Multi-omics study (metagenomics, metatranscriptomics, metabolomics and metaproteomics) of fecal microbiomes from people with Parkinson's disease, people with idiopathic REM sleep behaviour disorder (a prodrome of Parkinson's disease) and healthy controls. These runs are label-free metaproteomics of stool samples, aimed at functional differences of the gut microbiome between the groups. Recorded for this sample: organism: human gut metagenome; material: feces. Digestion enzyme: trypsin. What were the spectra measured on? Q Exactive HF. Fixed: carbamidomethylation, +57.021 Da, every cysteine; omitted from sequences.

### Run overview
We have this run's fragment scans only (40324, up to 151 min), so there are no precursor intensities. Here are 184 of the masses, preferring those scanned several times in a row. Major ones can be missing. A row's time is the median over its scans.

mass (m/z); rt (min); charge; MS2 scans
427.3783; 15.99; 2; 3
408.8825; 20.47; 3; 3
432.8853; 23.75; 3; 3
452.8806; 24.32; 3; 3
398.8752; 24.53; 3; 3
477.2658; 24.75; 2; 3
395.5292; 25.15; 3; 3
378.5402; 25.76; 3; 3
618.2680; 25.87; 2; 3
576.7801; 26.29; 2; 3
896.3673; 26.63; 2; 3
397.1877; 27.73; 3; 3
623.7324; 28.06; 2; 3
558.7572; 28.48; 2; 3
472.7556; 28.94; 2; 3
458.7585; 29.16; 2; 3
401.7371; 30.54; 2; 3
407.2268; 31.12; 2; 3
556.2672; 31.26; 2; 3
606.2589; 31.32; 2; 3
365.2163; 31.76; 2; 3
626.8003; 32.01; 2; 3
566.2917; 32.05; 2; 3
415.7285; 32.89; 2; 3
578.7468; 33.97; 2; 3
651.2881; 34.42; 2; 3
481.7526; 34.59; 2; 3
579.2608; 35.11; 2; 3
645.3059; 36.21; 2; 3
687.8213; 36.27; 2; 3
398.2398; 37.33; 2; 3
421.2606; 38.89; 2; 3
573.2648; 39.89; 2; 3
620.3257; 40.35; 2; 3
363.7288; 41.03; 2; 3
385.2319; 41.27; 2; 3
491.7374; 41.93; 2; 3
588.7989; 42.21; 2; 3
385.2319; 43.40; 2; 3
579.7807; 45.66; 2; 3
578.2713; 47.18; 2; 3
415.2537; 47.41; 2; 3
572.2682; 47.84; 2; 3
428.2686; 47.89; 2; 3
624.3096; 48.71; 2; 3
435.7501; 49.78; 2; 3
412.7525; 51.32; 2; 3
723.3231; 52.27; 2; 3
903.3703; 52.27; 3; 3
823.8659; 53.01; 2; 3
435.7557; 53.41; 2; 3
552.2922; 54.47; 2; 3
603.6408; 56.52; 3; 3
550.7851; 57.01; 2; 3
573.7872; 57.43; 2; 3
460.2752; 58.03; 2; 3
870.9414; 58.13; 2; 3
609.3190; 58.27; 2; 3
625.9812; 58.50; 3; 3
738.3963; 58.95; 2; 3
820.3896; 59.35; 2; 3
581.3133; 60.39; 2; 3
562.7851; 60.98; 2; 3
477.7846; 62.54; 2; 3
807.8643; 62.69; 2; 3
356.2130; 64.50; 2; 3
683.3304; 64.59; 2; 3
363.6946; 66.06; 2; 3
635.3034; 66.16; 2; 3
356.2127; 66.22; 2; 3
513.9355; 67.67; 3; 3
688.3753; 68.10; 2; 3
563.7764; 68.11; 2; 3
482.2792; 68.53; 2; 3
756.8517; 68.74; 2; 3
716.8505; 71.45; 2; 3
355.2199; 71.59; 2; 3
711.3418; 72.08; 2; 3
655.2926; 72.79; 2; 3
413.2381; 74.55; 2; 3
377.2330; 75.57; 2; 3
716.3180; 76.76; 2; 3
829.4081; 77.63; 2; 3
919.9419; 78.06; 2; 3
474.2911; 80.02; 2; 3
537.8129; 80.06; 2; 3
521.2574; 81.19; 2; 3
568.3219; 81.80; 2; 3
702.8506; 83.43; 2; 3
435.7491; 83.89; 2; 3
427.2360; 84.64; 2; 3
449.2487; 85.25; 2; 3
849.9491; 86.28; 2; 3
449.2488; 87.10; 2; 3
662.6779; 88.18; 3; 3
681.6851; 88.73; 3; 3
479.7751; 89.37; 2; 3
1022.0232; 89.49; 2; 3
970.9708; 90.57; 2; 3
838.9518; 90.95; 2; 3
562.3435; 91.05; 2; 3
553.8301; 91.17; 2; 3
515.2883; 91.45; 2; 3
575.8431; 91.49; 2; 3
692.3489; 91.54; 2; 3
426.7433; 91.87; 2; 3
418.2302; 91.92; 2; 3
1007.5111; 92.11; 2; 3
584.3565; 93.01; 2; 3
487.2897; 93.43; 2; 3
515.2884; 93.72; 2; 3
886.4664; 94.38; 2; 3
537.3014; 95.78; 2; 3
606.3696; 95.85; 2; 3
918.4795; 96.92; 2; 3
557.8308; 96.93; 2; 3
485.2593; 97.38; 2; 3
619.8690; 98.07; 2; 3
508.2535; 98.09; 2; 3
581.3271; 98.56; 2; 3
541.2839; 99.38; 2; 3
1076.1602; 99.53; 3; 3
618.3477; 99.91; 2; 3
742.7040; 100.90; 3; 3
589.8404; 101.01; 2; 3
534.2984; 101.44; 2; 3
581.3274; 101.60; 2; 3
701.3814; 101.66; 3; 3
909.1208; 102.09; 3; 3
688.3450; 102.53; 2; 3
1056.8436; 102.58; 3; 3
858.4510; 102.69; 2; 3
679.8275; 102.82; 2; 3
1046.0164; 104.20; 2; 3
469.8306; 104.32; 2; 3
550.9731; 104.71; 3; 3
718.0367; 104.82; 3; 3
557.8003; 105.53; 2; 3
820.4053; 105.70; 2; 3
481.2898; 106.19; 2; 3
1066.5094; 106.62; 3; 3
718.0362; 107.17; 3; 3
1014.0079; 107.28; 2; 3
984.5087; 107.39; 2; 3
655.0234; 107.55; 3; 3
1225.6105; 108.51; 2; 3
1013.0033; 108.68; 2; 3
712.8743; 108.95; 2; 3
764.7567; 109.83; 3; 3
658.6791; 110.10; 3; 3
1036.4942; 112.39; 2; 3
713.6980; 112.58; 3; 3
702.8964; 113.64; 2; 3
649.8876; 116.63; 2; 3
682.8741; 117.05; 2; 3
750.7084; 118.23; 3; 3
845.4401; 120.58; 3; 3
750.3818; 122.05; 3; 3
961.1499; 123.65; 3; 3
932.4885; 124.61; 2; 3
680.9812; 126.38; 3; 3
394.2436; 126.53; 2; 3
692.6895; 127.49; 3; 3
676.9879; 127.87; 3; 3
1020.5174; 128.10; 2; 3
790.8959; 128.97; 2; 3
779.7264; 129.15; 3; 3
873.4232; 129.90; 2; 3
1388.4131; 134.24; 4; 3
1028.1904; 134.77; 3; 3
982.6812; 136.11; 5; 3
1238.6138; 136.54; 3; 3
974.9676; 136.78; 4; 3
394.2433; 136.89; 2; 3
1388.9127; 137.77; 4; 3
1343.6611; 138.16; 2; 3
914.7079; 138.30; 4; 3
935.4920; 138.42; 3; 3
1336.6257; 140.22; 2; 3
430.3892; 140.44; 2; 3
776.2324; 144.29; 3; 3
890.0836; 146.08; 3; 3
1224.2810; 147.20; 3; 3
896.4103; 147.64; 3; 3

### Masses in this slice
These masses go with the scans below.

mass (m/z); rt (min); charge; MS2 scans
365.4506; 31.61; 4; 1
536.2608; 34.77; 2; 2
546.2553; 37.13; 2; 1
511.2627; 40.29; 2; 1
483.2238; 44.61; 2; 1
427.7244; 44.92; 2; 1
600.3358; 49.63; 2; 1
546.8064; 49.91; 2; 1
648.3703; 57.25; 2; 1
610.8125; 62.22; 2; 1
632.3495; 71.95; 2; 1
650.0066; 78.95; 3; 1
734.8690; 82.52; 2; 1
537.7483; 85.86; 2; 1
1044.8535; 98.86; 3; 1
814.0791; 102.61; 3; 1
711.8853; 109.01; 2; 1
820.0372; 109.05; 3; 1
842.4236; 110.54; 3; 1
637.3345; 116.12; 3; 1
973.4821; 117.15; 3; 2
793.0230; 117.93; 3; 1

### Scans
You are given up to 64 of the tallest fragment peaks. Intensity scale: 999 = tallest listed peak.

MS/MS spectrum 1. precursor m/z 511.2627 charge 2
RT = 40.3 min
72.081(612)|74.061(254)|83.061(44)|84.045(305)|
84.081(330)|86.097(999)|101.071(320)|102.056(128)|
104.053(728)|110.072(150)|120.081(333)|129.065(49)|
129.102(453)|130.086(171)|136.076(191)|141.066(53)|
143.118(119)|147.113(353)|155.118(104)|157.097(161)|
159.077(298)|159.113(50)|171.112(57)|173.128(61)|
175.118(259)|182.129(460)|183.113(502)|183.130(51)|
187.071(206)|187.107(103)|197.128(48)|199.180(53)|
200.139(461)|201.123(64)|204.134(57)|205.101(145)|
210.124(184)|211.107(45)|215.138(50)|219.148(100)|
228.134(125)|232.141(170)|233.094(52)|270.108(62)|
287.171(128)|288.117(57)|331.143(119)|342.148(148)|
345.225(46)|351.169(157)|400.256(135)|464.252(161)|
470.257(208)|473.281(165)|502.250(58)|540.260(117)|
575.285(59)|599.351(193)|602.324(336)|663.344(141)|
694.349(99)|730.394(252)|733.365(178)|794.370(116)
Fragment ions:
86.097: imm L/I
104.053: imm M
72.081: imm V
200.139: a2
129.102: y1-H2O
147.113: y1
84.081: imm K-NH3
101.071: a1
84.045: imm Q-NH3
730.394: y7-CH4SO
599.351: y6-CH4SO
210.124: b2-H2O
130.086: y1-NH3
464.252: y4
351.169: y3
342.148: b3-NH3
663.344: y6
400.256: y4-CH4SO
287.171: y3-CH4SO
228.134: b2
331.143: int(MAQ)
540.260: b5-H2O
575.285: y5-NH3
502.250: p-H2O++
211.107: b2-NH3
Best match: QVMAQLGM[Oxidation]K (prob. 99%)

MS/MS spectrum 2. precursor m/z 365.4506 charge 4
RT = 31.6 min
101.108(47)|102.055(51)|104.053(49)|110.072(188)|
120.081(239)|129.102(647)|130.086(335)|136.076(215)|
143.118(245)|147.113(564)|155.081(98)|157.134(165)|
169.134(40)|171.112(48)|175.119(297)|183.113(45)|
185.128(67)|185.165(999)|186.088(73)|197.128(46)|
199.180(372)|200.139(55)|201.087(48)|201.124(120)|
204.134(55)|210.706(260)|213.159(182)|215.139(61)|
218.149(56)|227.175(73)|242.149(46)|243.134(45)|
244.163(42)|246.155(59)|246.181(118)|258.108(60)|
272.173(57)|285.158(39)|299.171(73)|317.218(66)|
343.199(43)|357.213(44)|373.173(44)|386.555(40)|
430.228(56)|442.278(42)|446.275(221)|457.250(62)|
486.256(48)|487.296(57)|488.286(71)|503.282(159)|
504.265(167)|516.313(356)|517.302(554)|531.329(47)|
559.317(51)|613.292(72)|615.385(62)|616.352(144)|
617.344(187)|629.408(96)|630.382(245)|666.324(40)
Fragment ions:
129.102: y1-H2O
147.113: y1
130.086: y1-NH3
246.181: y2
488.286: y4
102.055: imm E
486.256: b4
101.108: a1
373.173: b3
357.213: b6++
Best match: KDELVKEENQVK (prob. 99%)

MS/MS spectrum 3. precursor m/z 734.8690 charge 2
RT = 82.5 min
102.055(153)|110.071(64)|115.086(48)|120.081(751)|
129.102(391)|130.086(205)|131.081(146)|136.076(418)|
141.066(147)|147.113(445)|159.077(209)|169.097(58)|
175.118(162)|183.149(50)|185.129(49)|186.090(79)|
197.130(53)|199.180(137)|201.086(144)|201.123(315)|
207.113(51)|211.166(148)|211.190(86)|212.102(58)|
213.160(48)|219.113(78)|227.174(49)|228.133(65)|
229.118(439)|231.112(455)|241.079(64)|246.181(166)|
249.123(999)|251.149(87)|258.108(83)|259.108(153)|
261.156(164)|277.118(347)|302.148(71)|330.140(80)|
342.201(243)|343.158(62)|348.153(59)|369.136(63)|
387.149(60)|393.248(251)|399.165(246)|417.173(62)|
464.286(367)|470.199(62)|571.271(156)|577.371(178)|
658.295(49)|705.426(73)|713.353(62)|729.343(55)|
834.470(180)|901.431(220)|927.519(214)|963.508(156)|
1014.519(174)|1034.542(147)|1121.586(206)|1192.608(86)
Fragment ions:
249.123: a2
120.081: imm F
147.113: y1
129.102: y1-H2O
464.286: y4
277.118: b2
393.248: y3
159.077: int(AS)
1121.586: y10
130.086: y1-NH3
834.470: y7
577.371: y5
246.181: y2
963.508: y8
102.055: a1
259.108: b2-H2O
141.066: int(AS-H2O)
1034.542: y9
131.081: int(AS-CO)
201.086: int(AE)
1192.608: y11
258.108: int(EQ)
330.140: b3-H2O
219.113: int(FA)
705.426: y6
369.136: int(EEQ-H2O)
417.173: b4-H2O
387.149: int(EEQ)
348.153: b3
185.129: int(IA)
Best match: EFASAEEQIAFVK (prob. 99%)
Apparently also in the isolation window: DILIISTPQDTPR/2 at m/z 734.90, with y1 175.118, b2 229.118, b3 342.201, y6 713.353, y8 901.431, y9 1014.519

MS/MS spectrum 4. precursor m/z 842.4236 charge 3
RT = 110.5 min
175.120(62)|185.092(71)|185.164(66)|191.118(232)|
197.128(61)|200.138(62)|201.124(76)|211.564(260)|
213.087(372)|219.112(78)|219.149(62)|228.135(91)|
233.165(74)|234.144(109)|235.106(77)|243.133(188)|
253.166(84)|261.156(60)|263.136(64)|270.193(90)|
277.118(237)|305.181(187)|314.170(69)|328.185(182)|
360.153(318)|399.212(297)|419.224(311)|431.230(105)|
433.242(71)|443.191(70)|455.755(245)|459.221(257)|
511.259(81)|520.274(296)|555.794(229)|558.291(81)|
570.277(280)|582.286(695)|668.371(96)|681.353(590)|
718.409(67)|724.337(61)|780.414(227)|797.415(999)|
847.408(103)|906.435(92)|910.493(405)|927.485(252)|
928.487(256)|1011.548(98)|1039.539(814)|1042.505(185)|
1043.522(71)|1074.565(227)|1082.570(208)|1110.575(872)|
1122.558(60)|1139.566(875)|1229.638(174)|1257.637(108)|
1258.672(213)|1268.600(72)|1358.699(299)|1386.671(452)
Fragment ions:
797.415: b7
1139.566: y10
1110.575: b10
1039.539: b9
582.286: y5
681.353: y6
1386.671: b12
910.493: b8
213.087: int(PD)
360.153: int(PDF)
419.224: y4
1358.699: a12
399.212: b7++
520.274: b9++
570.277: y10++
459.221: int(PDFV)
928.487: y8 isotope
927.485: y8
455.755: b8++
277.118: int(FE)
191.118: int(AF-CO)
555.794: b10++
780.414: y7
1082.570: a10
243.133: int(EL)
305.181: y3
1042.505: y9
1229.638: a11
234.144: y2
1257.637: b11
1011.548: a9
668.371: b6
270.193: b2
253.166: b2-NH3
511.259: b9-H2O++
558.291: int(PDFVV)
219.112: int(AF)
1268.600: y11
1043.522: y9 isotope
185.092: int(PD-CO)
314.170: int(LEA)
263.136: int(VY)
175.120: b3-H2O++
1122.558: y10-NH3
Best match: IRPTAEELEAFEPDFVVYNASK (prob. 99%)

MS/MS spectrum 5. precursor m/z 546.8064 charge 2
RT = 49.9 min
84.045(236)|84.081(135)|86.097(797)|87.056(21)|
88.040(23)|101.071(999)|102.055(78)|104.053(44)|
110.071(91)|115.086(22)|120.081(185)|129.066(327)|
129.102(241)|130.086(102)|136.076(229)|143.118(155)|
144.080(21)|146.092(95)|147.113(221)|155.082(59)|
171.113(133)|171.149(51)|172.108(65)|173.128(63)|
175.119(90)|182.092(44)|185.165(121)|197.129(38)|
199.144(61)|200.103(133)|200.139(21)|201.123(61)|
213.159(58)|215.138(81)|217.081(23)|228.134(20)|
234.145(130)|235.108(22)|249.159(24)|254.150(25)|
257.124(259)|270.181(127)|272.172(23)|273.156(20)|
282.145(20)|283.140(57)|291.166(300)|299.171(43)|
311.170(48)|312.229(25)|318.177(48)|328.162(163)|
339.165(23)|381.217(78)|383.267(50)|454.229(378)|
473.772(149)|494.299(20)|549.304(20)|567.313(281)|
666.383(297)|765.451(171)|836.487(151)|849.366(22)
Fragment ions:
101.071: a2
86.097: imm L/I
454.229: y4
129.066: b2
291.166: y3
666.383: y6
567.313: y5
257.124: b3
129.102: y1-H2O
84.045: imm Q-NH3
136.076: imm Y
147.113: y1
765.451: y7
328.162: b4
143.118: int(AV-CO)
836.487: y8
473.772: y9-H2O++
84.081: imm K-NH3
171.113: int(AV)
200.103: int(AQ)
234.145: y2
270.181: int(AVV)
185.165: int(VL-CO)
130.086: y1-NH3
172.108: int(AQ-CO)
199.144: int(VV)
213.159: int(VL)
171.149: int(VV-CO)
383.267: int(AVVL)
299.171: int(QAV)
312.229: int(VVL)
273.156: y3-H2O
549.304: y5-H2O
Best match: GAQAVVLYGSK (prob. 99%)

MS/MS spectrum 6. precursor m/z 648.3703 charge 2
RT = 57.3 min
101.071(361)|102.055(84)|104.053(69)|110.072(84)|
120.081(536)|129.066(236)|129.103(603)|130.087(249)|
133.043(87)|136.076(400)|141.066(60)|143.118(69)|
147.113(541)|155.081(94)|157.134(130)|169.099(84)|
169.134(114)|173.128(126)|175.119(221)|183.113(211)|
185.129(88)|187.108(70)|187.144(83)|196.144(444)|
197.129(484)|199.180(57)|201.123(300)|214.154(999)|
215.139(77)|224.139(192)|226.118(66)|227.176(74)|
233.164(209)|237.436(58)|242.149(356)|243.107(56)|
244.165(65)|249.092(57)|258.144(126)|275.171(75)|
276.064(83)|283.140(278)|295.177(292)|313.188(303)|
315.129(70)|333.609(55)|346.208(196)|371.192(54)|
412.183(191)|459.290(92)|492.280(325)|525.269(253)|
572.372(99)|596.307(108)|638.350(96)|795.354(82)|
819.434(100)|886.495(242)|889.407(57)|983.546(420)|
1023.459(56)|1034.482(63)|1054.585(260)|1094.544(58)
Fragment ions:
214.154: a2
129.103: y1-H2O
147.113: y1
983.546: y9
101.071: a1
242.149: b2
492.280: y9++
313.188: b3
295.177: b3-H2O
283.140: int(PGQ)
1054.585: y10
525.269: int(PGQEI)
130.087: y1-NH3
886.495: y8
346.208: y3
224.139: b2-H2O
412.183: int(PGQE)
157.134: int(IA-CO)
258.144: y2-NH3
819.434: b8-H2O
572.372: y5
638.350: int(PGQEII)
155.081: int(PG)
459.290: y4
185.129: int(IA)
169.099: int(AP)
102.055: imm E
275.171: y2
227.176: int(II)
315.129: int(GQE)
226.118: int(APG)
199.180: int(II-CO)
371.192: int(QEI)
Best match: QIAPGQEIIAQK (prob. 99%)

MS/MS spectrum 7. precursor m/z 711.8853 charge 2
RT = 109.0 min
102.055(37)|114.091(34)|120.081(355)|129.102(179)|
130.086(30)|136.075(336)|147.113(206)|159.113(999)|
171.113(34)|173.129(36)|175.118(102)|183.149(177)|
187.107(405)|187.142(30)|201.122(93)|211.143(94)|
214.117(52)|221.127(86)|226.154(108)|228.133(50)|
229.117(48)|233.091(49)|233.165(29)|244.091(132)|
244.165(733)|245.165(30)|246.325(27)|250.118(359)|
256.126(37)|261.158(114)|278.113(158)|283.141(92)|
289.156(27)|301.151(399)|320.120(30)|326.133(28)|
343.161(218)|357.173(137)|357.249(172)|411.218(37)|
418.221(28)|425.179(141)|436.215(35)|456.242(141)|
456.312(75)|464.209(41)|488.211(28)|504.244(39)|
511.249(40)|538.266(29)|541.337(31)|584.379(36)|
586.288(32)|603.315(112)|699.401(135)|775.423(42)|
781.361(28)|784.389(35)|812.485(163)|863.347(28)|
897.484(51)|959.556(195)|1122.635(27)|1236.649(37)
Fragment ions:
159.113: a2
244.165: y2
187.107: b2
301.151: b3
250.118: int(NY-CO)
120.081: imm F
136.075: imm Y
343.161: int(DQV)
147.113: y1
959.556: y8
129.102: y1-H2O
183.149: int(LP-CO)
357.249: y3
812.485: y7
278.113: int(NY)
425.179: int(NYF)
456.242: int(LDQV)
357.173: int(LDQ)
699.401: y6
244.091: int(DQ)
261.158: int(FL)
226.154: y2-H2O
211.143: int(LP)
201.122: int(LD-CO)
283.141: b3-H2O
456.312: y4
214.117: int(VN)
228.133: int(QV)
229.117: int(LD)
464.209: b4
504.244: int(FLDQ)
1236.649: y10
584.379: y5
436.215: a4
130.086: y1-NH3
245.165: y2 isotope
538.266: int(NYFL)
233.165: int(FL-CO)
1122.635: y9
Best match: SVNYFLDQVLPK (prob. 99%)

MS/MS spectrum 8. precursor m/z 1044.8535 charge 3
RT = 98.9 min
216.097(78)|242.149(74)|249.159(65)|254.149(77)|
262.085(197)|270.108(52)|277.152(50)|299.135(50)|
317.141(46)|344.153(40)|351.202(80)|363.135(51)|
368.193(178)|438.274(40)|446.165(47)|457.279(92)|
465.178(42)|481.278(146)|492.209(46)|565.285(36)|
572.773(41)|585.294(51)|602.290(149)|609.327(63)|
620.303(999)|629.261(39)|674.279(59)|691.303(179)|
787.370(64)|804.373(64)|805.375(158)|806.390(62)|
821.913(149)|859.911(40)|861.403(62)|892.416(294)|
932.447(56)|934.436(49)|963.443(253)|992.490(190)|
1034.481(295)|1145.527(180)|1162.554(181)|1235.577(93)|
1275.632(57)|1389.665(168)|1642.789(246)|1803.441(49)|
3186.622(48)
Fragment ions:
620.303: y6
1034.481: y11
892.416: y9
963.443: y10
1642.789: y17
262.085: b2
1162.554: y12
1145.527: y12-NH3
691.303: b6
368.193: int(PGVN)
1389.665: y14
805.375: y8
821.913: y17++
602.290: y6-H2O
481.278: int(PGVNI)
351.202: y3
216.097: int(NT)
254.149: int(PGV)
242.149: int(LQ)
804.373: b7
787.370: b7-NH3
609.327: int(PGVNIQ)
806.390: y8 isotope
861.403: b8
674.279: b6-NH3
1275.632: y13
932.447: b9
270.108: int(PGD)
363.135: b3
299.135: b3-CH4SO
277.152: y2-NH3
446.165: b4-H2O
317.141: int(NTT)
572.773: y12-H2O++
344.153: int(QSQ)
Best match: M[Oxidation]NTTQVLGALQSQTPGVNIQAASGQPGDGFK as its M+1 isotope (prob. 99%)

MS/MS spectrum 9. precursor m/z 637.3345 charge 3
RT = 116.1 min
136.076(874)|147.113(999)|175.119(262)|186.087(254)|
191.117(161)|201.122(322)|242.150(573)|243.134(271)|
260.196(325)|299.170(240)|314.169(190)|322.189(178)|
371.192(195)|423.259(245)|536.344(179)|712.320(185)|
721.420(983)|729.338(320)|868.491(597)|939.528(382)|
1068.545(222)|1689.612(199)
Fragment ions:
147.113: y1
721.420: y6
136.076: imm Y
868.491: y7
242.150: b2
939.528: y8
260.196: y2
729.338: b7
243.134: int(LE)
186.087: int(GQ)
423.259: y3
299.170: int(GQI)
371.192: b3
314.169: int(ALE)
712.320: b7-NH3
536.344: y4
Best match: LQEATDALEAFGQIYLK (prob. 99%)

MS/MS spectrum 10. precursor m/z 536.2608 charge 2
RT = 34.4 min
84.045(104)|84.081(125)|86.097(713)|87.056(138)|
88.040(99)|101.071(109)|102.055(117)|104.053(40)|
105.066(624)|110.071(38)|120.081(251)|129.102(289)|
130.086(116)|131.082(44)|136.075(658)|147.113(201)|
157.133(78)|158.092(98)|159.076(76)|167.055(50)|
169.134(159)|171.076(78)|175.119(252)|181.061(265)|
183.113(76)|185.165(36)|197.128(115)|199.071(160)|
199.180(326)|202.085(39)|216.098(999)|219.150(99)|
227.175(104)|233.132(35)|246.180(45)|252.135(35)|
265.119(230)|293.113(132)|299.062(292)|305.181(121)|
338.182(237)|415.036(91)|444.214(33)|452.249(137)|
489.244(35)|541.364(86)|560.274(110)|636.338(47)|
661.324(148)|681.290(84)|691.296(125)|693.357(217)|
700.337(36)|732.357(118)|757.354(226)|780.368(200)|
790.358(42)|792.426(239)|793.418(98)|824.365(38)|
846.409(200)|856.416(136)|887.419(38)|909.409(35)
Fragment ions:
216.098: b2
129.102: y1-H2O
120.081: imm F
792.426: y8-CH4SO
757.354: y7
693.357: y7-CH4SO
147.113: y1
199.071: b2-NH3
452.249: y4
856.416: y8
84.081: imm K-NH3
305.181: y3
130.086: y1-NH3
101.071: imm Q
84.045: imm Q-NH3
793.418: y8-CH4SO isotope
636.338: y6-CH4SO
104.053: imm M
824.365: b8
700.337: y6
Best match: SQVGTM[Oxidation]FGTK (prob. 99%)

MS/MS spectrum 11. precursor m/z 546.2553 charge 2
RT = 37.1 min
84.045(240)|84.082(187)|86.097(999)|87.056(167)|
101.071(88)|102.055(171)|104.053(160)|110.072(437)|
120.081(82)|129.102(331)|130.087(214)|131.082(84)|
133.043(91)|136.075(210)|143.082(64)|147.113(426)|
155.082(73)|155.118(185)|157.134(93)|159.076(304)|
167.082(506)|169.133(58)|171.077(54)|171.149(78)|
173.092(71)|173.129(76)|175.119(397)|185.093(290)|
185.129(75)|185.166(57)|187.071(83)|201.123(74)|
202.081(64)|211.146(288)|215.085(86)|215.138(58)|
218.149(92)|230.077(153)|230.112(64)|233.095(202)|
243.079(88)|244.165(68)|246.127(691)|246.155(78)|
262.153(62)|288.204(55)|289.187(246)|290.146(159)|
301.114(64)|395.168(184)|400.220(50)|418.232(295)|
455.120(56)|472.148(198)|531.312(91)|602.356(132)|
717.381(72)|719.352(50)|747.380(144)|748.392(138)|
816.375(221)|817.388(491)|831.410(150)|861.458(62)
Fragment ions:
86.097: imm L/I
147.113: y1
129.102: y1-H2O
418.232: y4
289.187: y3
84.045: imm E-H2O
130.087: y1-NH3
233.095: a2
472.148: b4-H2O
84.082: imm K-NH3
102.055: a1
87.056: imm N
104.053: imm M
831.410: y8
602.356: y6
218.149: y2
531.312: y5
243.079: b2-H2O
201.123: y2-NH3
717.381: y7
301.114: int(NDA)
400.220: y4-H2O
Best match: EMNDAIEAAK (prob. 99%)

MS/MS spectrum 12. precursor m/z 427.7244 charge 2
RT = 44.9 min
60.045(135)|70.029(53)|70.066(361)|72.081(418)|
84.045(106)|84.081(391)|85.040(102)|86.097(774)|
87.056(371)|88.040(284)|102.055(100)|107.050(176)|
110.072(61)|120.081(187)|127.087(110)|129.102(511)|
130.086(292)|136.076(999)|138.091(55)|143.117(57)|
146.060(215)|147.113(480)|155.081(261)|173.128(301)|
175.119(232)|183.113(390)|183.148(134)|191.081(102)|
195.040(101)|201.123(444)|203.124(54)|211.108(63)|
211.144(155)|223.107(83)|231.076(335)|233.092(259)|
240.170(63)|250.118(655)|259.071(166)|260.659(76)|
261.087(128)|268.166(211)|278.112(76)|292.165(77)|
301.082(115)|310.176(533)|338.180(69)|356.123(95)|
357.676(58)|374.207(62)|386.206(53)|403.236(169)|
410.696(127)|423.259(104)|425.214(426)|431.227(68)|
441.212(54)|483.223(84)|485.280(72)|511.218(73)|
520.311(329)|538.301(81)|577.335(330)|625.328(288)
Fragment ions:
136.076: imm Y
86.097: imm L/I
250.118: a2
310.176: y2
129.102: y1-H2O
147.113: y1
84.081: imm K-NH3
87.056: a1
70.066: imm P
577.335: y5
520.311: y4
130.086: y1-NH3
268.166: int(GPI)
261.087: b2-NH3
423.259: y3
292.165: y2-H2O
260.659: y4++
278.112: b2
431.227: int(YGPI)
374.207: int(PIY)
Best match: NYGPIYK (prob. 50%); NYGPLYK (prob. 50%)

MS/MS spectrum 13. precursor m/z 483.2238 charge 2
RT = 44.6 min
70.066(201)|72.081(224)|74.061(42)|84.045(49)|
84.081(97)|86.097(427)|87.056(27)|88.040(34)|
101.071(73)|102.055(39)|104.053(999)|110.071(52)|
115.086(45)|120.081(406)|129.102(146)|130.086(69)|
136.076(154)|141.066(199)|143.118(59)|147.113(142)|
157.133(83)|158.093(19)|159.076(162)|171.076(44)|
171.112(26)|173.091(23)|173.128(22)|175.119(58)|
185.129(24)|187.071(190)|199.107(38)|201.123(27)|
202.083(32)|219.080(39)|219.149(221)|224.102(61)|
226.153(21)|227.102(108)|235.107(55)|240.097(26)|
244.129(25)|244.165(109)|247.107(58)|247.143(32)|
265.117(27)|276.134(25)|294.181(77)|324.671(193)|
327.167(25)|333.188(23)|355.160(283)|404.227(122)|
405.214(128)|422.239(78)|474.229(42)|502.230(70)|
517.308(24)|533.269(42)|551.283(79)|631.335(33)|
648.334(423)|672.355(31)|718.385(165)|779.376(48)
Fragment ions: none
Best match: no confident match

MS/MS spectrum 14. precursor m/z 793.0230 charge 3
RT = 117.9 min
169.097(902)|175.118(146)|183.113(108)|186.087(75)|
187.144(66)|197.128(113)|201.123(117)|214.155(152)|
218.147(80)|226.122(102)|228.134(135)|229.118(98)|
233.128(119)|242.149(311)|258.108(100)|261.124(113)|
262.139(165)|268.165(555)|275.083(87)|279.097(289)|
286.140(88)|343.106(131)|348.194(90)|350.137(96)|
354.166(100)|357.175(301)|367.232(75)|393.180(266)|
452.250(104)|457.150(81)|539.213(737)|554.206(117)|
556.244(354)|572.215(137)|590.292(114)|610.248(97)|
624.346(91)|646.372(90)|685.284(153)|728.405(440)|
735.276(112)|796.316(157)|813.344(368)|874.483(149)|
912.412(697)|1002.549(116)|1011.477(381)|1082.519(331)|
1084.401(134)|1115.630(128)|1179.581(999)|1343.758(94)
Fragment ions:
1179.581: y10
169.097: int(PA)
539.213: y4-NH3
912.412: y7
268.165: int(PAV)
1011.477: y8
813.344: y6
556.244: y4
1082.519: y9
357.175: int(VQE)
279.097: int(YD)
393.180: y3
262.139: y2
796.316: y6-NH3
685.284: y5
572.215: b5
228.134: int(VQ)
1084.401: b9
343.106: b3-H2O
233.128: int(PY-CO)
554.206: b5-H2O
590.292: y10++
261.124: int(PY)
735.276: b6
258.108: int(QE)
610.248: int(PYYDA)
350.137: int(YDA)
275.083: int(CN)
457.150: b4-H2O
367.232: int(PAVV)
Best match: EACNPYYDALPAVVQEYMDK as its M+1 isotope (prob. 99%)

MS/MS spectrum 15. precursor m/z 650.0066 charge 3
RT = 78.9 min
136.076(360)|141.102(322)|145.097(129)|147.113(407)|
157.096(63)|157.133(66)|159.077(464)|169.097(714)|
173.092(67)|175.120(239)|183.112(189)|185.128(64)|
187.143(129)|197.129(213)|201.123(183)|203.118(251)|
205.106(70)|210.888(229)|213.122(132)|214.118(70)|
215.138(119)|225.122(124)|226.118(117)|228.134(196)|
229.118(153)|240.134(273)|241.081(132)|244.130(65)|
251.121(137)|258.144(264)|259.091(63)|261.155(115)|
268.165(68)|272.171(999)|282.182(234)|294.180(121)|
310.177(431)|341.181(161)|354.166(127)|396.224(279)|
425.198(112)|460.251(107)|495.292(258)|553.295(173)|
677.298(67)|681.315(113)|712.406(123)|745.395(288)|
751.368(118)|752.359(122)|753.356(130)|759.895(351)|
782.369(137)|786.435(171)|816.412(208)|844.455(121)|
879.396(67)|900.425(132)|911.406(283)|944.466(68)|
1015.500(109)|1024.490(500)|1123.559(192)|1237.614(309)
Fragment ions:
1024.490: y8
159.077: b2
310.177: y2
147.113: y1
136.076: imm Y
759.895: y13++
1237.614: y10
911.406: y7
396.224: int(PAIN)
240.134: b3-H2O
258.144: b3
495.292: int(PAINV)
282.182: int(PAI)
1123.559: y9
553.295: y4
341.181: b4-H2O
782.369: y6
751.368: y13-NH3++
425.198: y3
Best match: TGVTAPAINVIENDKDYK (prob. 99%)

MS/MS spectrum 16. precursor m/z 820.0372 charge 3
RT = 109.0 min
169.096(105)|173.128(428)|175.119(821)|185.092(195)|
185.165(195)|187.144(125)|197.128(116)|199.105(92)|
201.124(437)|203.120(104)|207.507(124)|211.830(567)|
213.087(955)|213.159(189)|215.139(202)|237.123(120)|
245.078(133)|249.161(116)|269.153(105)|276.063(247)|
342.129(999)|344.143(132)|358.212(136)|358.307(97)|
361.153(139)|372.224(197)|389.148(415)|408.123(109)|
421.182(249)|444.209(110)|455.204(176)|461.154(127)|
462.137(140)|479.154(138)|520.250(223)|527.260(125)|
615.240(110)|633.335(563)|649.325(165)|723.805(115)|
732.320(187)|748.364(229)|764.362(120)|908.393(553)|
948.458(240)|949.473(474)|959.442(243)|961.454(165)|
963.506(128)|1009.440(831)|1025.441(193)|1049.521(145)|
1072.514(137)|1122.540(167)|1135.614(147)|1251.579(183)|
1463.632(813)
Fragment ions:
342.129: int(PDE)
1009.440: y8
175.119: y1
1463.632: y12
633.335: y5
908.393: y7
389.148: int(CDL)
421.182: y3
748.364: y6
520.250: y4
732.320: y12++
1251.579: y10
455.204: int(PDEL)
1122.540: y9
237.123: a2
723.805: y12-NH3++
Best match: TYM[Oxidation]DQGALVPDELTCDLVMDR (prob. 99%)

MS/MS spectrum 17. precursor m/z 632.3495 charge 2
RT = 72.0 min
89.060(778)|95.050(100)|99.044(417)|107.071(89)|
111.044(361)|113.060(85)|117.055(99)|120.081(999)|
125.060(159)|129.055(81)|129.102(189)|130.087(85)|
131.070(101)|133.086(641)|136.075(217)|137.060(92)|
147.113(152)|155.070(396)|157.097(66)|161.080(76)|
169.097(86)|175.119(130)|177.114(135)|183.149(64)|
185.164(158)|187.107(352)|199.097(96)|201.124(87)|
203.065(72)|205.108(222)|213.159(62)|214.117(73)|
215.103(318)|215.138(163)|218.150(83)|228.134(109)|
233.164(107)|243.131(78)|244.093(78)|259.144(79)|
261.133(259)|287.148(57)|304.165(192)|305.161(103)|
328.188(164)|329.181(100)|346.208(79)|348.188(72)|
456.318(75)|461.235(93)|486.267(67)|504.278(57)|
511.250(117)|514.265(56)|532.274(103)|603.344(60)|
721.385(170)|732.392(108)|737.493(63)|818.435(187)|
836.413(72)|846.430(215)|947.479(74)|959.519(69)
Fragment ions: none
Best match: unidentified

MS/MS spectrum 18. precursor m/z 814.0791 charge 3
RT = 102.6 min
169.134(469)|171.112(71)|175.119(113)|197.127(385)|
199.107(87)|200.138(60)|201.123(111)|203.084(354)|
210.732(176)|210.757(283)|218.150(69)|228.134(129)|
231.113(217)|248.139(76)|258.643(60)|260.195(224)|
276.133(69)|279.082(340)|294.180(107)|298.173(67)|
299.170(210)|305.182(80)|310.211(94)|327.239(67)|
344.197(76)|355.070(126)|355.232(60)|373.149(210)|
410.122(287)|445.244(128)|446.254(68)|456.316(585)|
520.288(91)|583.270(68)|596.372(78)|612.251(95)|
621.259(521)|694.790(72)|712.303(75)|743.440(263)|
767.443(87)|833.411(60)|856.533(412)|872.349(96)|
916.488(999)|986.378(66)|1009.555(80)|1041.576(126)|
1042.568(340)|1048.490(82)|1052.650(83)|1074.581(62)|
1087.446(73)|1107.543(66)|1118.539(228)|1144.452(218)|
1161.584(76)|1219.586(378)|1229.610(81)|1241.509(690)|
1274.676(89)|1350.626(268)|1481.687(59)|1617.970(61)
Fragment ions:
1241.509: y11
621.259: y11++
856.533: b8
743.440: b7
1144.452: y10
445.244: int(PTVF)
201.123: y2-NH3
872.349: y7
612.251: y11-H2O++
310.211: int(IPV)
1052.650: b10
305.182: y3
596.372: b6
344.197: int(PVF)
712.303: y6
1087.446: y9
694.790: y12++
171.112: b2
218.150: y2
583.270: y5
446.254: int(PTVF) isotope
298.173: int(PTV)
986.378: y8
200.138: y2-H2O
Best match: VAKPTVFIPVFPGTNCEYDSAK (prob. 99%)

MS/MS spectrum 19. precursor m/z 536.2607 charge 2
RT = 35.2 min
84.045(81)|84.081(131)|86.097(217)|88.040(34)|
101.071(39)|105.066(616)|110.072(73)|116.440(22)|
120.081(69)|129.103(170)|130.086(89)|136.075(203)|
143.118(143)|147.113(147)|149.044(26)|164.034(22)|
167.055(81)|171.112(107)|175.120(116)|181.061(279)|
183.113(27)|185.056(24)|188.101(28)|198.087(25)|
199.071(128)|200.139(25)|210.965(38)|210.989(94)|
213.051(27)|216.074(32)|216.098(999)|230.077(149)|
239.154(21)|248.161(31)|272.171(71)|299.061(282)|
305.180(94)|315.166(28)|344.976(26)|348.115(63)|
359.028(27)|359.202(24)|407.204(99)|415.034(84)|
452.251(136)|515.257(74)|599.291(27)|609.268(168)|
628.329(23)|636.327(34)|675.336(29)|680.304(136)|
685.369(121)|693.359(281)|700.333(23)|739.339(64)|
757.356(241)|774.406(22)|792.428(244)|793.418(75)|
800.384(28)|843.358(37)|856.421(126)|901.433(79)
The same precursor as scan 10. Recurring here: scan 10's b2, y1, y3, y4, y6, y7 and y8.
Fragment ions:
216.098: b2
693.359: y7-CH4SO
792.428: y8-CH4SO
757.356: y7
129.103: y1-H2O
147.113: y1
452.251: y4
84.081: imm K-NH3
199.071: b2-NH3
856.421: y8
305.180: y3
130.086: y1-NH3
84.045: imm Q-NH3
793.418: y8-CH4SO isotope
120.081: imm F
739.339: y7-H2O
101.071: imm Q
636.327: y6-CH4SO
248.161: y2
315.166: b3
188.101: a2
599.291: y5
198.087: b2-H2O
700.333: y6
Best match: SQVGTM[Oxidation]FGTK (prob. 99%)

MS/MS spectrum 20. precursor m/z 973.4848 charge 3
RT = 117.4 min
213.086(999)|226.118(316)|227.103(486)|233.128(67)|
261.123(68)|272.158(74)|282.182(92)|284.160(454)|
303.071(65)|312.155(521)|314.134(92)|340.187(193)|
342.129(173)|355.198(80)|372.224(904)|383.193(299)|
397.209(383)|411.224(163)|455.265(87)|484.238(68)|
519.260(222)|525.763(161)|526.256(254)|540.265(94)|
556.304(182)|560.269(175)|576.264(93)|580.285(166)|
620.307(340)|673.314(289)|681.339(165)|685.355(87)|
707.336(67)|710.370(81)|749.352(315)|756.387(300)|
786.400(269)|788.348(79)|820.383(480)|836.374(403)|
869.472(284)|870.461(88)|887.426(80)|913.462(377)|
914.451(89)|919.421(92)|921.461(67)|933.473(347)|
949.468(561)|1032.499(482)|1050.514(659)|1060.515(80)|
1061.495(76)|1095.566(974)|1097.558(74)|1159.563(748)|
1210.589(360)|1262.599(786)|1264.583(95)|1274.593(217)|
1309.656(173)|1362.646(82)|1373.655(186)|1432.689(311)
Fragment ions:
213.086: int(PD)
1095.566: y10-CH4SO
372.224: y3
1262.599: b11
1159.563: y10
1050.514: b9
949.468: b8
312.155: int(PDV)
227.103: int(PE)
1032.499: b9-H2O
820.383: y7
836.374: b7
397.209: int(PIAD)
1210.589: y11-CH4SO
933.473: y8
620.307: y5
226.118: int(PQ)
749.352: y6
1432.689: b13
756.387: y7-CH4SO
383.193: int(PDVA)
673.314: int(PIADFE)
869.472: y8-CH4SO
519.260: y4
1274.593: y11
340.187: int(PEL)
1373.655: y12
556.304: y5-CH4SO
560.269: b5
1309.656: y12-CH4SO
342.129: int(DPE)
580.285: y10++
411.224: int(PELA)
540.265: int(PELAE)
314.134: int(TPD)
282.182: int(PIA)
870.461: y8-CH4SO isotope
455.265: y4-CH4SO
685.355: y6-CH4SO
355.198: y3-NH3
1097.558: y20-H2O++
261.123: b2
921.461: a8
233.128: a2
707.336: b6
Best match: YPIADFEITPDVAIVDPELAETM[Oxidation]PQK (prob. 99%)

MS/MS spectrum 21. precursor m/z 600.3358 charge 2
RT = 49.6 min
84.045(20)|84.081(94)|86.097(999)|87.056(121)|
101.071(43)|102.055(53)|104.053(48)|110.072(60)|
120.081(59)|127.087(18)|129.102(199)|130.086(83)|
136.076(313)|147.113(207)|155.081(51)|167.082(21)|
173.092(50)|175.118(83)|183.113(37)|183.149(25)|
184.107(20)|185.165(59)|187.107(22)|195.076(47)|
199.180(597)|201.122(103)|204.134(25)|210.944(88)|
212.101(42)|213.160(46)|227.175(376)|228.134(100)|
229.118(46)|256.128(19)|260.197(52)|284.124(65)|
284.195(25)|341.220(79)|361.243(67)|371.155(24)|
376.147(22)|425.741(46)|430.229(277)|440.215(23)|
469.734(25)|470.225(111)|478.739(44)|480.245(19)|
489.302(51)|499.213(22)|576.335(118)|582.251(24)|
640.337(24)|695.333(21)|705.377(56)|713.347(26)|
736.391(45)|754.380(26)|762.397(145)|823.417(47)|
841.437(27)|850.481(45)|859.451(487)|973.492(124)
Fragment ions:
86.097: imm L/I
199.180: a2
859.451: y8
227.175: b2
430.229: y8++
147.113: y1
129.102: y1-H2O
762.397: y7
973.492: y9
87.056: imm N
576.335: y5
228.134: int(LN)
84.081: imm K-NH3
130.086: y1-NH3
341.220: b3
361.243: y3
284.124: int(PGE)
705.377: y6
102.055: imm E
260.197: y2
489.302: y4
155.081: int(PG)
478.739: y9-NH3++
101.071: imm Q
212.101: int(NP)
841.437: y8-H2O
371.155: int(PGES)
499.213: int(PGESQ)
184.107: int(NP-CO)
84.045: imm E-H2O
127.087: int(PG-CO)
Best match: LLNPGESQTLK (prob. 99%)

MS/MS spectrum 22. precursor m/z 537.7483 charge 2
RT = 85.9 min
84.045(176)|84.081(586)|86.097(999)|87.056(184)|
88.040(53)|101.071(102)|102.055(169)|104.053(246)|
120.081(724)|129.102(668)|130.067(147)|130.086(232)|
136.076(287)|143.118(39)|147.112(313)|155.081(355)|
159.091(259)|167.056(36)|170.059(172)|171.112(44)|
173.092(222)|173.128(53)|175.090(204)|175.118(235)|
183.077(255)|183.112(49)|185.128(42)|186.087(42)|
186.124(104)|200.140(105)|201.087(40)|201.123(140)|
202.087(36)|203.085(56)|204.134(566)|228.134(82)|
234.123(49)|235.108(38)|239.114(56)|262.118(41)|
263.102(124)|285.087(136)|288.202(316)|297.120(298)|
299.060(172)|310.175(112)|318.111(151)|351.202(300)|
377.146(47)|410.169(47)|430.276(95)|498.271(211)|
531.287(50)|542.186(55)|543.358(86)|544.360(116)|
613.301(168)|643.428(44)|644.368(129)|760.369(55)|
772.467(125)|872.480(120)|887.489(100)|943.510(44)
Fragment ions:
120.081: imm F
129.102: y1-H2O
84.081: imm K-NH3
204.134: y2
147.112: y1
351.202: y3
297.120: b3-H2O
183.077: b2-H2O
130.086: y1-NH3
173.092: a2
498.271: y4
87.056: imm N
84.045: imm E-H2O
102.055: a1
613.301: y5
186.124: y2-H2O
760.369: y6
88.040: imm D
410.169: int(FDF)
377.146: int(NFD)
201.087: b2
Best match: EANFDFFGK (prob. 98%)

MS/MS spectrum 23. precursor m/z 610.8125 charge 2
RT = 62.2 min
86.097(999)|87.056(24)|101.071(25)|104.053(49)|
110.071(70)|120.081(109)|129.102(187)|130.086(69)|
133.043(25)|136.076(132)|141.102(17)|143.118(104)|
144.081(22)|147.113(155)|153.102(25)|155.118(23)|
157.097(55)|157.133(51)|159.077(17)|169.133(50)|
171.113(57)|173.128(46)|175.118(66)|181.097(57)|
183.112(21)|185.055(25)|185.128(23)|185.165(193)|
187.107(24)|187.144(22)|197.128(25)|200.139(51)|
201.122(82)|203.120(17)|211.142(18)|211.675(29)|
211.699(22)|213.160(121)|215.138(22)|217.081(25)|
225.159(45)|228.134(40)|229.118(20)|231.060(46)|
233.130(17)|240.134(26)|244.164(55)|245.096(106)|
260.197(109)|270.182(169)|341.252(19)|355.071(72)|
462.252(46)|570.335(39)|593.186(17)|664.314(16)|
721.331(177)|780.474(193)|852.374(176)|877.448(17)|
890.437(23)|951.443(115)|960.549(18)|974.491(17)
Fragment ions:
86.097: imm L/I
185.165: int(IV-CO)
129.102: a2
721.331: y7
852.374: y8
270.182: b3
147.113: y1
213.160: int(IV)
951.443: y9
260.197: y2
143.118: int(GI-CO)
201.122: int(DL-CO)
130.086: y1-NH3
171.113: int(GI)
157.097: b2
104.053: imm M
462.252: y4
229.118: int(DL)
664.314: y6
Best match: VGIVMGSDSDLK (prob. 99%)

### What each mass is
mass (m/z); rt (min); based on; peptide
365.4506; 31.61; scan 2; KDELVKEENQVK
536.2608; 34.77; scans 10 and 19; SQVGTM[Oxidation]FGTK
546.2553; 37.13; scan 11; EMNDAIEAAK
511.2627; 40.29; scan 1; QVMAQLGM[Oxidation]K
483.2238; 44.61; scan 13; unlabelled
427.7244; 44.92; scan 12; NYGPIYK (I or L uncertain)
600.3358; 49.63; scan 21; LLNPGESQTLK
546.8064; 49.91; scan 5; GAQAVVLYGSK
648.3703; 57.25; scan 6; QIAPGQEIIAQK
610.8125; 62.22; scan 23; VGIVMGSDSDLK
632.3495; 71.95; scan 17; unlabelled
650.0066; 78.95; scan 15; TGVTAPAINVIENDKDYK
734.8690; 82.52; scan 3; EFASAEEQIAFVK
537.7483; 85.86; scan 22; EANFDFFGK
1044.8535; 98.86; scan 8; M[Oxidation]NTTQVLGALQSQTPGVNIQAASGQPGDGFK as its M+1 isotope
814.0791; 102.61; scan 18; VAKPTVFIPVFPGTNCEYDSAK
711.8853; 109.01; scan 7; SVNYFLDQVLPK
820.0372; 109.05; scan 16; TYM[Oxidation]DQGALVPDELTCDLVMDR
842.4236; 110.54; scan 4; IRPTAEELEAFEPDFVVYNASK
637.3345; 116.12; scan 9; LQEATDALEAFGQIYLK
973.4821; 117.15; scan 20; YPIADFEITPDVAIVDPELAETM[Oxidation]PQK
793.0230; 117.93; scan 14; EACNPYYDALPAVVQEYMDK as its M+1 isotope